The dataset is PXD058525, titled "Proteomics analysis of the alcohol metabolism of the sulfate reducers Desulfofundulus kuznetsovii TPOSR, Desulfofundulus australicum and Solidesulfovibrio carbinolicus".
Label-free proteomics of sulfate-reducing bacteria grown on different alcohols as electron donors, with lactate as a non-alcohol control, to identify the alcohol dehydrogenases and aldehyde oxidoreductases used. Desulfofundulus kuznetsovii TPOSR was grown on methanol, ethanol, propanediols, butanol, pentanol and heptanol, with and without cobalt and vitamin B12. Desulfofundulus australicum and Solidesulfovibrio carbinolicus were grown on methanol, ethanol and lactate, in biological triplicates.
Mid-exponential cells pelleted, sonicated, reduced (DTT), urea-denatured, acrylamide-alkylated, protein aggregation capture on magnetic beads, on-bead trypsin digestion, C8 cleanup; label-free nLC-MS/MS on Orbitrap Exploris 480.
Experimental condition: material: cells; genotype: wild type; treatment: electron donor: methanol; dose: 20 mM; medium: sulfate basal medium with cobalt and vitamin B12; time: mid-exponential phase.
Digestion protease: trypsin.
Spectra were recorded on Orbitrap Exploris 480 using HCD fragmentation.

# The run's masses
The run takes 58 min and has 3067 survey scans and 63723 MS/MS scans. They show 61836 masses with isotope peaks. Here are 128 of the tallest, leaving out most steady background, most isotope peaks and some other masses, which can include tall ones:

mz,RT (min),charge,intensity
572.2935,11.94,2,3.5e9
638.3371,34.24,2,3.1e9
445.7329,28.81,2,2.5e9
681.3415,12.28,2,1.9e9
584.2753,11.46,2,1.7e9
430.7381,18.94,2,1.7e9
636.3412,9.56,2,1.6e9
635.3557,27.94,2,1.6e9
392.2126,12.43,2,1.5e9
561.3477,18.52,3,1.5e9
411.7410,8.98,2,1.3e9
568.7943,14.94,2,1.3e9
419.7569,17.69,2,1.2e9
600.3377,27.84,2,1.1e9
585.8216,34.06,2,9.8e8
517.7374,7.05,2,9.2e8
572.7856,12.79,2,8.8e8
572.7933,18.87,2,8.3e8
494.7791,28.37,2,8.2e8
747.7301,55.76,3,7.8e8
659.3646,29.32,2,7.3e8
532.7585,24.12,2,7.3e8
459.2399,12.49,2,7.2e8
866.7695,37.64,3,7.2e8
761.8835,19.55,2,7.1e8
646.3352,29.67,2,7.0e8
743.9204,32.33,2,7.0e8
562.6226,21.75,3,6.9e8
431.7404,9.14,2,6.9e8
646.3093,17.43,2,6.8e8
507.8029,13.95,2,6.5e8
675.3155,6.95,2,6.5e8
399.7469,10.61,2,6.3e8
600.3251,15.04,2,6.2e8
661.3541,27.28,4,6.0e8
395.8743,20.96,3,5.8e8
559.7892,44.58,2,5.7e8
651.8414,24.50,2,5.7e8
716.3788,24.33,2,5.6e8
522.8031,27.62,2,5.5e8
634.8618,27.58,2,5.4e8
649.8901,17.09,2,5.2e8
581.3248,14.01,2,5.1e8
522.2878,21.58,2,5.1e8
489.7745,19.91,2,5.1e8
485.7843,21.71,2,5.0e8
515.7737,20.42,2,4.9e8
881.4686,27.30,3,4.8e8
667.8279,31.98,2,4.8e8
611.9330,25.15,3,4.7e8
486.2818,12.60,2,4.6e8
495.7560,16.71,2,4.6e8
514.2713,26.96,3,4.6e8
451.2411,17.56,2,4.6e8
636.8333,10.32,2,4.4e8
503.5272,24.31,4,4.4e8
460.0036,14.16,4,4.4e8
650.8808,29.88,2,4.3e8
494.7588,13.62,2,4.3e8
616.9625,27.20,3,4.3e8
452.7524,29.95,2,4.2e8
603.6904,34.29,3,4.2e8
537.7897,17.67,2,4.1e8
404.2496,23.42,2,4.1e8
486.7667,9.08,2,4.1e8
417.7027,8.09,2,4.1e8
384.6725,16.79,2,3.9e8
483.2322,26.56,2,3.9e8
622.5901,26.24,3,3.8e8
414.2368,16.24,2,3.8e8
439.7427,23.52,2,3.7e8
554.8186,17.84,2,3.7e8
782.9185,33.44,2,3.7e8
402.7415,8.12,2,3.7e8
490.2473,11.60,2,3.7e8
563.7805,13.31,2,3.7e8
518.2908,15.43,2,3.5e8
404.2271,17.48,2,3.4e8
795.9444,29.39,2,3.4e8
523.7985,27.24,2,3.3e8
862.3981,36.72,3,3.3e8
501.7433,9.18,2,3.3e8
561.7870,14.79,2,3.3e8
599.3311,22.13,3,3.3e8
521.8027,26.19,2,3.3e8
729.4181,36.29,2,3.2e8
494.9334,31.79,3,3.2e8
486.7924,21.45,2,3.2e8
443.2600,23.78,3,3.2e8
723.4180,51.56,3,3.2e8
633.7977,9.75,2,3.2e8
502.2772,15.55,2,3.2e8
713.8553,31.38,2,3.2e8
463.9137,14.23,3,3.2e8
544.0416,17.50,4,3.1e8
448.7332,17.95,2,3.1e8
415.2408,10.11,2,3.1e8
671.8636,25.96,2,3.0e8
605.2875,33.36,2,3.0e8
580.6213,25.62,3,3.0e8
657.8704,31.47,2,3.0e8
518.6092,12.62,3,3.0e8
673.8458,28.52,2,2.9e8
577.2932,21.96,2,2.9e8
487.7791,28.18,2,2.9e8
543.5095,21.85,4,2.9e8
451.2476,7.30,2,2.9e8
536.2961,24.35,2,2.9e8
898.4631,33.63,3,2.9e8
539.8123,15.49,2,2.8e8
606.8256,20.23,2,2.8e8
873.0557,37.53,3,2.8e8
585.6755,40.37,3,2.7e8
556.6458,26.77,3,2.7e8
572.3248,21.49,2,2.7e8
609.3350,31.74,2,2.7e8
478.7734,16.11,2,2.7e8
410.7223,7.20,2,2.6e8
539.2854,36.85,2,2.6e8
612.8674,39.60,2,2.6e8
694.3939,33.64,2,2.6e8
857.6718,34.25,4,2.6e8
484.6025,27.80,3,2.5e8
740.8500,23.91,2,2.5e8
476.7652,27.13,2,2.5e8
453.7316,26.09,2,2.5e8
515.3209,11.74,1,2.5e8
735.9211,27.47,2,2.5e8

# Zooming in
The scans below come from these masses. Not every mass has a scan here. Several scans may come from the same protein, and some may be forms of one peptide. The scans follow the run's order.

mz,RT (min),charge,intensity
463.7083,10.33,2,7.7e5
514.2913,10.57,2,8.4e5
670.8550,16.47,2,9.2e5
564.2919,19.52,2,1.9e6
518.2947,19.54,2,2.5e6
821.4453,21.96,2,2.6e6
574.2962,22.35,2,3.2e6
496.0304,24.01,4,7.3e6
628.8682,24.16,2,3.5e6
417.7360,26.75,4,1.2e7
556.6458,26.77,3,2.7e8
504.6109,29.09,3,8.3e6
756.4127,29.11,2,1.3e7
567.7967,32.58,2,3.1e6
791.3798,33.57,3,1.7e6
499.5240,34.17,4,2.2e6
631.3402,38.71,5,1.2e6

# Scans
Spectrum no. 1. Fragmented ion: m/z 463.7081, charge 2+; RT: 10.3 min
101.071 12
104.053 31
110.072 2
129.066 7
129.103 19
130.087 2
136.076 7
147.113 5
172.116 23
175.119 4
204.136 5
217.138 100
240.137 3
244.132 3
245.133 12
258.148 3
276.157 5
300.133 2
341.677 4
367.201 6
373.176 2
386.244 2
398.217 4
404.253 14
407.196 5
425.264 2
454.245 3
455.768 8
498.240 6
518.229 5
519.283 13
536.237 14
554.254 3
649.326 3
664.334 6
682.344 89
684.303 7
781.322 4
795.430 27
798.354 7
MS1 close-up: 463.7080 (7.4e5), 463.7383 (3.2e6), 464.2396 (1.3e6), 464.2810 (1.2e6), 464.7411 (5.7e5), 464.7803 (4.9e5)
Ranked matches:
#1 GANGEMYGK, probability 99%
Peaks accounted for: 104.05 Imm-M; 129.10 y1-H2O; 101.07 a2; 798.35 y7; 136.08 Imm-Y; 129.07 b2; 684.30 y6; 498.24 y4; 367.20 y3; 204.14 y2; 147.11 y1; 781.32 y7-NH3; 300.13 b4; 130.09 y1-NH3

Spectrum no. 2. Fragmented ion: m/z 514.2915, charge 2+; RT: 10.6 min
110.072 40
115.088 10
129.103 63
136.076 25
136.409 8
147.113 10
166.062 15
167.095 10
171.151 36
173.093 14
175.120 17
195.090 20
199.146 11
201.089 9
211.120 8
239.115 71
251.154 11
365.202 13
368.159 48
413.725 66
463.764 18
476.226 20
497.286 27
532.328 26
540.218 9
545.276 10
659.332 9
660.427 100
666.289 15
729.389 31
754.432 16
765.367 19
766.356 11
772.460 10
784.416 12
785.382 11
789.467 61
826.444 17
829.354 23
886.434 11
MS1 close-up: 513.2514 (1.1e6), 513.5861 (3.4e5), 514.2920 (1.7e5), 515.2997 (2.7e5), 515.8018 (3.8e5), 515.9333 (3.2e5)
Ranked matches:
#1 THEPIFRK, probability 90%
Peaks accounted for: 660.43 y5; 239.12 b2; 129.10 y1-H2O; 789.47 y6; 368.16 b3; 110.07 Imm-H; 463.76 y7^2; 147.11 y1; 211.12 a2

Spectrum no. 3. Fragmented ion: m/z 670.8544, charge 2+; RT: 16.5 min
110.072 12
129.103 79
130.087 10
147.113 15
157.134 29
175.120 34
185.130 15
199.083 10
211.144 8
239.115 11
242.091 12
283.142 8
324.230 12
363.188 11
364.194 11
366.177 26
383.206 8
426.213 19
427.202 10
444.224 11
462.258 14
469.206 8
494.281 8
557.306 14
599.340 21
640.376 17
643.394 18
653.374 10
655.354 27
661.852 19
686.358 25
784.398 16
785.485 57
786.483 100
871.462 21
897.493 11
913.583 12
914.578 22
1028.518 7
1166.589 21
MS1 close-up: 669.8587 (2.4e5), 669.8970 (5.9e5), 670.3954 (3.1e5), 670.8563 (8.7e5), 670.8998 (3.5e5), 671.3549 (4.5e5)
Ranked matches:
#1 GRVGAVDELPGDR, probability 90%
Peaks accounted for: 175.12 y1; 655.35 b7; 686.36 y6; 1166.59 b12; 426.21 y4-H2O; 661.85 prec-H2O^2; 784.40 b8; 557.31 y5; 444.22 y4; 897.49 b9; 427.20 y4-NH3; 1028.52 y10

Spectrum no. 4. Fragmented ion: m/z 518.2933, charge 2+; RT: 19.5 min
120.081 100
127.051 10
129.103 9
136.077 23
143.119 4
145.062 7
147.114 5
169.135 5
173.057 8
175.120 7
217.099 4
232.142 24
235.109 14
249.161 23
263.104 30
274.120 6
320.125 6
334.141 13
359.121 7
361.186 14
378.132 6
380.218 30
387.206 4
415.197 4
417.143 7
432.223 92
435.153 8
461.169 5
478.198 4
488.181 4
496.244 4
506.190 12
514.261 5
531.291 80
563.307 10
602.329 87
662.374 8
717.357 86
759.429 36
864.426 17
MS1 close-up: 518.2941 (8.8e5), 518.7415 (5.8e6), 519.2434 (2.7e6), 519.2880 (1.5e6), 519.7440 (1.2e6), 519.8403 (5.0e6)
Ranked matches:
#1 LYPVETSVK, probability 99%
Peaks accounted for: 759.43 y7; 380.22 y7^2; 136.08 Imm-Y; 249.16 a2; 563.31 y5; 129.10 y1-H2O; 662.37 y6; 147.11 y1
Probable co-eluting peptide: GDFDAVAEGR/2 at m/z 518.74, with 173.06 b2; 175.12 y1; 232.14 y2; 320.13 b3; 361.19 y3; 432.22 y4; 435.15 b4; 506.19 b5; 531.29 y5; 602.33 y6; 717.36 y7; 864.43 y8

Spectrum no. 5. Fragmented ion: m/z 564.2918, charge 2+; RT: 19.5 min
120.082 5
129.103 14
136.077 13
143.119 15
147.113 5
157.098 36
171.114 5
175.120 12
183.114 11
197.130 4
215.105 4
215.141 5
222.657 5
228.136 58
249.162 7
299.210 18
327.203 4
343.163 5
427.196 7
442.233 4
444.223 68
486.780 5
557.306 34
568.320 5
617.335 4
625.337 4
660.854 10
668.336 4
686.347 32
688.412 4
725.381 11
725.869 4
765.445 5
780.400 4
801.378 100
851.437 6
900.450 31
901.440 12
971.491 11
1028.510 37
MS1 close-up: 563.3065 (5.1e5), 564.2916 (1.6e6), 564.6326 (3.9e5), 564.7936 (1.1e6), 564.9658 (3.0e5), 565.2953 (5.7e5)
Against scan 3, this peptide measures about 213.13 Da lighter. Shared peaks include that scan's y1, y4, y5, y6 and y10. Moved by the same mass: that scan's b7 to 442.23 (b5 here).
Ranked matches:
#1 VGAVDELPGDR, probability 99%
Peaks accounted for: 801.38 y7; 444.22 y4; 228.14 b3; 1028.51 y10; 157.10 b2; 557.31 y5; 686.35 y6; 900.45 y8; 299.21 a4; 143.12 int(AV-CO); 129.10 a2; 175.12 y1; 971.49 y9; 427.20 y4-NH3; 171.11 int(AV); 343.16 int(GAVD); 442.23 b5; 327.20 b4; 215.11 int(VD); 668.34 y6-H2O

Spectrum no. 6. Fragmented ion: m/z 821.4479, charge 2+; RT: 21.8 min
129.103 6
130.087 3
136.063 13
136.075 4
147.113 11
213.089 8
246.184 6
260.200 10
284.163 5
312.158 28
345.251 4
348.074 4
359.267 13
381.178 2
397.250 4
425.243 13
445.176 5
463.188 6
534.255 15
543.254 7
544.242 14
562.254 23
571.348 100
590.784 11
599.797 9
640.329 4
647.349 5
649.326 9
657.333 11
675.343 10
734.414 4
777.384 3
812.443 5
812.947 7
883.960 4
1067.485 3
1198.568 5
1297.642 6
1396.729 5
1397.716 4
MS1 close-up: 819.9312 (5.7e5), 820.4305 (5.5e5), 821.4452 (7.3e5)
Ranked matches:
#1 QGEPSRDDVTLVVVK, probability 90%
Peaks accounted for: 147.11 y1; 590.78 b11-H2O^2; 599.80 b11^2; 649.33 b12^2; 812.95 prec-NH3^2; 543.25 b10^2; 129.10 y1-H2O; 246.18 y2; 1297.64 b12; 1396.73 b13; 812.44 prec-H2O^2; 1198.57 b11; 640.33 b12-H2O^2; 345.25 y3; 130.09 y1-NH3; 1067.49 b10-H2O

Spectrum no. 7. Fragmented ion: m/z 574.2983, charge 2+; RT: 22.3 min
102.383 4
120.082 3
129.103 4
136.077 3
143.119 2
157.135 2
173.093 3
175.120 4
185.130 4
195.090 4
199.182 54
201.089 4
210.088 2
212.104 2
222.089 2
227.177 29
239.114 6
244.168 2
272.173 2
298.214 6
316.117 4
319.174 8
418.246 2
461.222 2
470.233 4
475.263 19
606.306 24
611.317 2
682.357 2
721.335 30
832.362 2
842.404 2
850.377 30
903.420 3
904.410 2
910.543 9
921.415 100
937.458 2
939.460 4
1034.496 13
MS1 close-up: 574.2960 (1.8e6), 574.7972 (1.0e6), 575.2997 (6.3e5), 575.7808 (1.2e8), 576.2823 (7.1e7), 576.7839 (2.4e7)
Ranked matches:
#1 LLAEDMGVSGR, probability 99%
Peaks accounted for: 921.42 y9; 199.18 a2; 721.34 y7; 850.38 y8; 227.18 b2; 606.31 y6; 475.26 y5; 1034.50 y10; 319.17 y3; 298.21 b3; 316.12 int(AED); 185.13 int(LA); 201.09 int(AE); 175.12 y1; 173.09 int(AE-CO); 157.14 int(LA-CO); 832.36 y8-H2O; 418.25 y4

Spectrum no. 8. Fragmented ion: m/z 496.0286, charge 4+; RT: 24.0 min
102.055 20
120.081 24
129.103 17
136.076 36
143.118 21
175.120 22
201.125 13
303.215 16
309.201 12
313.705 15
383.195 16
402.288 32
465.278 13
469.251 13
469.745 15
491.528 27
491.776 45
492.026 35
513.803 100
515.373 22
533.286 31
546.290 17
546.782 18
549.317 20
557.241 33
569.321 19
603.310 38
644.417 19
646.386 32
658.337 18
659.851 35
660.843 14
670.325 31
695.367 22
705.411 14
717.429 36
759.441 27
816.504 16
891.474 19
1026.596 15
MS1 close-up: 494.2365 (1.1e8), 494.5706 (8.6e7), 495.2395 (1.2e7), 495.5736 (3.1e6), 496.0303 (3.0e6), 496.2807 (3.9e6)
Ranked matches:
#1 QGKVHIYEPGLDELVKR, probability 99%
Peaks accounted for: 513.80 y9^2; 491.78 prec-NH3^4; 603.31 b11-NH3^2; 136.08 Imm-Y; 492.03 prec-NH3^4 M+1; 659.85 y11^2; 402.29 y3; 533.29 b5-NH3; 759.44 y6; 491.53 prec-H2O^4; 515.37 y4; 175.12 y1; 102.06 Imm-E; 644.42 y5; 569.32 y10-H2O^2; 546.78 b10-NH3^2; 546.29 b10-H2O^2; 383.20 int(PGLD); 303.22 y2; 313.71 y5-H2O^2; 1026.60 y9; 469.75 b8-NH3^2; 660.84 b12-NH3^2; 469.25 b8-H2O^2; 465.28 y8^2

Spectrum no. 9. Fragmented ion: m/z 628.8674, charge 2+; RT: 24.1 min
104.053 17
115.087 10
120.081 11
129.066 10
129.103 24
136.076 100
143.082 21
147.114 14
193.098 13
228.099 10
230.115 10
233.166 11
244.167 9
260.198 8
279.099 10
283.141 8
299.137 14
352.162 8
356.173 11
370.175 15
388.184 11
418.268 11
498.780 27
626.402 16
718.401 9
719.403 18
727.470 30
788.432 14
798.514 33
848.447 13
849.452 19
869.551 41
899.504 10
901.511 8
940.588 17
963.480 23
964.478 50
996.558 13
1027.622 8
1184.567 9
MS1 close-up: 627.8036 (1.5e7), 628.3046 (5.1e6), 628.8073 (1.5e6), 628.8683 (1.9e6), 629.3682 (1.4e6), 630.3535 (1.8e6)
Ranked matches:
#1 AASSAAAVPLTLGK, probability 98%
Peaks accounted for: 869.55 y9; 798.51 y8; 727.47 y7; 129.10 y1-H2O; 143.08 b2; 940.59 y10; 370.18 b5-H2O; 299.14 b4-H2O; 147.11 y1; 418.27 y4; 388.18 b5; 115.09 a2; 230.12 b3; 1027.62 y11

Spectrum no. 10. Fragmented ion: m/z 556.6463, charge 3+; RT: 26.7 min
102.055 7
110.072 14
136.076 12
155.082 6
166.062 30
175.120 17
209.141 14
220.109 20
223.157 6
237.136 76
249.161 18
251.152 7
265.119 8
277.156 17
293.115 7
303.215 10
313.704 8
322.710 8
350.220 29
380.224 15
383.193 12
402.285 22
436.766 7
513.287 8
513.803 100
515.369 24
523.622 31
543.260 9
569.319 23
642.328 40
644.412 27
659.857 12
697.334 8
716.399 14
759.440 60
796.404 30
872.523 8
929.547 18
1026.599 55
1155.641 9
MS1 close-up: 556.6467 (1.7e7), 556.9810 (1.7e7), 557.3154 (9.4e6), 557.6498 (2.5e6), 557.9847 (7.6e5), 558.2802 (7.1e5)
Compared with scan 8, the neutral mass is about 313.17 Da lighter. Recurring here: that scan's y2, y3, y4, y5, y6, y9, y9^2 and y11^2.
Ranked matches:
#1 VHIYEPGLDELVKR, probability 99%
Peaks accounted for: 513.80 y9^2; 237.14 b2; 759.44 y6; 1026.60 y9; 642.33 b5; 523.62 y13^3; 796.40 b7; 350.22 b3; 644.41 y5; 515.37 y4; 569.32 y10-H2O^2; 402.29 y3; 249.16 int(IY-CO); 929.55 y8; 277.16 int(IY); 175.12 y1; 380.22 y6^2; 716.40 y12^2; 110.07 Imm-H; 209.14 a2; 383.19 int(PGLD); 136.08 Imm-Y; 659.86 y11^2; 303.22 y2; 1155.64 y10; 543.26 int(HIYE); 265.12 int(YE-CO); 872.52 y7; 513.29 b4; 322.71 y5^2; 313.70 y5-H2O^2; 293.12 int(YE); 251.15 int(HI); 436.77 y7^2; 102.06 Imm-E; 223.16 int(HI-CO); 155.08 int(PG)

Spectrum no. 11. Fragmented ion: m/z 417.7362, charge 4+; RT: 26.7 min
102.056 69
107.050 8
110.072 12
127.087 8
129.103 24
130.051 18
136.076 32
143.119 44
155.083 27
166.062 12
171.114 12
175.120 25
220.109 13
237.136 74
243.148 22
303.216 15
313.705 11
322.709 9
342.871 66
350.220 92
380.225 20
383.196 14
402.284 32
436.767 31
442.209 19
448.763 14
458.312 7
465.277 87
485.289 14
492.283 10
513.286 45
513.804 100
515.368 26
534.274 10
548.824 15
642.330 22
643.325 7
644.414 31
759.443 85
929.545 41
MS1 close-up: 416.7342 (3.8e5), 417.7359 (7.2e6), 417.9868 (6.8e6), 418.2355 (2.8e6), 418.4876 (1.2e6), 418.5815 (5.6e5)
The same neutral mass as scan 10, in a different charge state and at about the same time. Recurring here: scan 10's y4, y5, y5^2, y6, y6^2, y7^2, y8 and y9^2.
Ranked matches:
#1 VHIYEPGLDELVKR, probability 99%
Peaks accounted for: 513.80 y9^2; 350.22 b3; 465.28 y8^2; 759.44 y6; 237.14 b2; 102.06 Imm-E; 342.87 y9^3; 513.29 b4; 143.12 int(GL-CO); 929.55 y8; 402.28 y3; 136.08 Imm-Y; 436.77 y7^2; 644.41 y5; 155.08 int(PG); 515.37 y4; 175.12 y1; 642.33 b5; 380.23 y6^2; 303.22 y2; 485.29 a4; 383.20 int(PGLD); 110.07 Imm-H; 171.11 int(GL); 313.71 y5-H2O^2; 322.71 y5^2; 127.09 int(PG-CO)

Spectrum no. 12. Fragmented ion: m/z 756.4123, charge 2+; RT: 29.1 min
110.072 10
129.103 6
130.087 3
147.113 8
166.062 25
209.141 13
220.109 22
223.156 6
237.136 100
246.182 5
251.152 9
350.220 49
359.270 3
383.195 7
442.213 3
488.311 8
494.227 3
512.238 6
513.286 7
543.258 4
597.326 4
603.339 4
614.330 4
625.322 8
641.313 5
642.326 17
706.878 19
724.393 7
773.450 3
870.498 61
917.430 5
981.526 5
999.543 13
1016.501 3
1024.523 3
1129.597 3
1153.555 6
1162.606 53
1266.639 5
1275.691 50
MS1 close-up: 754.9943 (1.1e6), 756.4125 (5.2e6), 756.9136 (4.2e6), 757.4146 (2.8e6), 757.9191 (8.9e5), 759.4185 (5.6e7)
Relative to scan 11, the neutral mass is about 156.11 Da lighter. The peaks in common include that scan's b2, b3, b4 and b5. Shifted by that mass: that scan's y2 to 147.11 (y1 here), y3 to 246.18 (y2 here), y4 to 359.27 (y3 here), y5 to 488.31 (y4 here), y6 to 603.34 (y5 here).
Ranked matches:
#1 VHIYEPGLDELVK, probability 99%
Peaks accounted for: 237.14 b2; 870.50 y8; 1162.61 y10; 1275.69 y11; 350.22 b3; 706.88 y12^2; 642.33 b5; 999.54 y9; 209.14 a2; 110.07 Imm-H; 251.15 int(HI); 488.31 y4; 625.32 int(PGLDEL); 147.11 y1; 513.29 b4; 383.20 int(PGLD); 223.16 int(HI-CO); 129.10 y1-H2O; 512.24 int(PGLDE); 1153.56 b10; 1266.64 b11; 246.18 y2; 981.53 y9-H2O; 603.34 y5; 543.26 int(HIYE); 614.33 a5; 130.09 y1-NH3; 773.45 y7; 359.27 y3; 1024.52 b9

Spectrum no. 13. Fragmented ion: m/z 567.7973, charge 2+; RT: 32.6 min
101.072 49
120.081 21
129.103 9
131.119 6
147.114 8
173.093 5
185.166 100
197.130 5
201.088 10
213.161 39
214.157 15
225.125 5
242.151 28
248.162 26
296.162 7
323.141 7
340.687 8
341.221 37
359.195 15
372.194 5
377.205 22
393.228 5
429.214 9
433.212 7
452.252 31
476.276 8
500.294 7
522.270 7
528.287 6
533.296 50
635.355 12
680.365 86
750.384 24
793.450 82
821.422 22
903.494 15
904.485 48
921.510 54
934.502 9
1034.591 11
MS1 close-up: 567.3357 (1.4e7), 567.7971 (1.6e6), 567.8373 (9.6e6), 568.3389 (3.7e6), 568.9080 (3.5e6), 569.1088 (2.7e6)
Ranked matches:
#1 EALADLEAFR, probability 90%
Peaks accounted for: 750.38 y6; 821.42 y7; 120.08 Imm-F; 635.36 y5; 201.09 b2; 934.50 y8; 522.27 y4; 296.16 b3-H2O; 393.23 y3; 173.09 a2
Probable co-eluting peptide: VLQLFGVETK/2 at m/z 567.34, with 147.11 y1; 213.16 b2; 248.16 y2; 341.22 b3; 377.21 y3; 476.28 y4; 533.30 y5; 680.37 y6; 793.45 y7; 921.51 y8; 1034.59 y9

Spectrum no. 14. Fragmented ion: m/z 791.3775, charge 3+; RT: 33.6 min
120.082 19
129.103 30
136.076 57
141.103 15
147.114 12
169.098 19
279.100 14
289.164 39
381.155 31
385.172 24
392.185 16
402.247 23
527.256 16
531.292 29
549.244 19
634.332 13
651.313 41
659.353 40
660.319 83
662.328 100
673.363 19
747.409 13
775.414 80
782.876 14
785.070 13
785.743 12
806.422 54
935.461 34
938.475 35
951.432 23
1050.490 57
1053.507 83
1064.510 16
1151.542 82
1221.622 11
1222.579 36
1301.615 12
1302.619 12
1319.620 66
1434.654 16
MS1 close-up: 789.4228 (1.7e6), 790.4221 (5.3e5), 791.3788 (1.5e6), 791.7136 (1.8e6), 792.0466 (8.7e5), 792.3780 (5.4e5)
Ranked matches:
#1 AGHDPALLYDPATDEFQELGGR, probability 99%
Peaks accounted for: 662.33 b7; 660.32 y12^2; 1053.51 b10; 1151.54 y10; 775.41 b8; 1319.62 y12; 1050.49 y9; 136.08 Imm-Y; 806.42 y7; 651.31 y12-H2O^2; 659.35 y6; 289.16 y3; 1222.58 y11; 938.48 b9; 935.46 y8; 381.16 b4; 531.29 y5; 385.17 int(DPAT); 402.25 y4; 673.36 int(PALLYD); 120.08 Imm-F; 549.24 b6; 169.10 int(PA); 527.26 b10^2; 1434.65 y13; 392.19 int(LYD); 141.10 int(PA-CO); 279.10 int(YD); 634.33 a7; 1302.62 y12-NH3; 1301.62 y12-H2O

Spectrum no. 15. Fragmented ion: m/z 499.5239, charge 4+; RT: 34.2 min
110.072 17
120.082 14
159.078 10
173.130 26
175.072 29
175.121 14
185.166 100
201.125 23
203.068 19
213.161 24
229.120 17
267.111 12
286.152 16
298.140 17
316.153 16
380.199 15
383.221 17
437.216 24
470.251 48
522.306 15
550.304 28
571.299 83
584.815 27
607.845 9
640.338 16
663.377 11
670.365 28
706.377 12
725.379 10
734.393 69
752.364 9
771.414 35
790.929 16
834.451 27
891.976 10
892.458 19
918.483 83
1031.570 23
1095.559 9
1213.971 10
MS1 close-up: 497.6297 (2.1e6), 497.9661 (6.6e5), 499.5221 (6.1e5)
Ranked matches:
#1 VLDSLGIEHIFTVTSAHR, probability 99%
Peaks accounted for: 185.17 a2; 918.48 y8; 571.30 y5; 734.39 y13^2; 470.25 y4; 771.41 y7; 175.07 int(DS-CO); 670.37 y6; 834.45 y15^2; 584.82 y10^2; 173.13 int(SL-CO); 437.22 int(GIEH); 213.16 b2; 201.13 int(SL); 1031.57 y9; 203.07 int(DS); 229.12 int(LD); 383.22 y3; 298.14 int(LDS-H2O); 110.07 Imm-H; 286.15 y5^2; 790.93 y14^2; 640.34 y11-H2O^2; 316.15 int(LDS); 120.08 Imm-F; 175.12 y1; 267.11 int(EH); 725.38 y13-H2O^2; 891.98 y16^2; 159.08 int(SA)

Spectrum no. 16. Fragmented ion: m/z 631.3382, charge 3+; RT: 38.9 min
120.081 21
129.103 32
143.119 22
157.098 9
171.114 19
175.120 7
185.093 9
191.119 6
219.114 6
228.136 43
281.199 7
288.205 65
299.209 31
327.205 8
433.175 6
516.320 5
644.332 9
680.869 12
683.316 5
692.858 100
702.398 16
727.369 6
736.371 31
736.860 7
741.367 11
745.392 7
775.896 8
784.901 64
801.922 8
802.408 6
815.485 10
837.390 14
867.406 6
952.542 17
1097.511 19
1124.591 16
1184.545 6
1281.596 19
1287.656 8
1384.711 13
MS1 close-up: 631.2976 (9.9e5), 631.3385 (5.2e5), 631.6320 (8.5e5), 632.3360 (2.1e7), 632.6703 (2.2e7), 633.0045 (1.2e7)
Ranked matches:
#1 AAFLEPLEDRFVEVTR, probability 90%
Peaks accounted for: 736.37 y12-H2O^2; 120.08 Imm-F; 1124.59 b10-H2O; 680.87 y11^2; 801.92 y13^2; 175.12 y1; 736.86 y12-NH3^2; 745.39 y12^2
Probable co-eluting peptide: GLGVPSPYGDHLWLDIR/3 at m/z 632.34, with 171.11 b2; 228.14 b3; 288.21 y2; 327.21 b4; 702.40 y5; 952.54 y7; 1287.66 y10

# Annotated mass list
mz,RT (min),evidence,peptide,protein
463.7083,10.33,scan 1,GANGEMYGK,Phosphatase (A0A4P6HNY5)
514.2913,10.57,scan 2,THEPIFRK,Heterodisulfide reductase subunit A (A0A1M5BTQ4)
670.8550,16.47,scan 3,GRVGAVDELPGDR,Heterodisulfide reductase subunit A (A0A1M5BTQ4)
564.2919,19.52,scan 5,VGAVDELPGDR,Heterodisulfide reductase subunit A (A0A1M5BTQ4)
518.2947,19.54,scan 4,LYPVETSVK,Heterodisulfide reductase subunit A (A0A1M5BTQ4)
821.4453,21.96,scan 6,QGEPSRDDVTLVVVK,Phosphatase (A0A4P6HNY5)
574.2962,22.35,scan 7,LLAEDMGVSGR,Phosphatase (A0A4P6HNY5)
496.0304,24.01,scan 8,QGKVHIYEPGLDELVKR,UDP-glucose 6-dehydrogenase (A0A4P6I2H5)
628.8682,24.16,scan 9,AASSAAAVPLTLGK,Heterodisulfide reductase subunit A (A0A1M5BTQ4)
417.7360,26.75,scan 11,VHIYEPGLDELVKR,UDP-glucose 6-dehydrogenase (A0A4P6I2H5)
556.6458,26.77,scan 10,VHIYEPGLDELVKR,UDP-glucose 6-dehydrogenase (A0A4P6I2H5)
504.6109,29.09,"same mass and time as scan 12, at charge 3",VHIYEPGLDELVK,UDP-glucose 6-dehydrogenase (A0A4P6I2H5)
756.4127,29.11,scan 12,VHIYEPGLDELVK,UDP-glucose 6-dehydrogenase (A0A4P6I2H5)
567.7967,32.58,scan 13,EALADLEAFR,Phosphatase (A0A4P6HNY5)
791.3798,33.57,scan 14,AGHDPALLYDPATDEFQELGGR,Phosphatase (A0A4P6HNY5)
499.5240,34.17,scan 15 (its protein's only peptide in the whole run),VLDSLGIEHIFTVTSAHR,purE (rests on one peptide)
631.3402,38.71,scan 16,AAFLEPLEDRFVEVTR,a variant or close relative of Heterodisulfide reductase subunit A (A0A1M5BTQ4)

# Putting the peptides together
- Scans 1, 6, 7, 13 and 14: 5 peptides of Phosphatase (C3Y92_17670, A0A4P6HNY5, Solidesulfovibrio carbinolicus). These scans cover residues 299-309, 330-351, 389-397 and 418-442 of its 453 residues.
- Scans 2, 3, 4, 5, 9 and 16: 6 peptides of Heterodisulfide reductase subunit A (SAMN02745218_02306, A0A1M5BTQ4, Desulfofundulus australicus) or of its close relatives.
- Scans 8, 10, 11 and 12: 3 peptides of UDP-glucose 6-dehydrogenase (C3Y92_12650, A0A4P6I2H5, Solidesulfovibrio carbinolicus). These scans cover residues 41-57 of its 446 residues.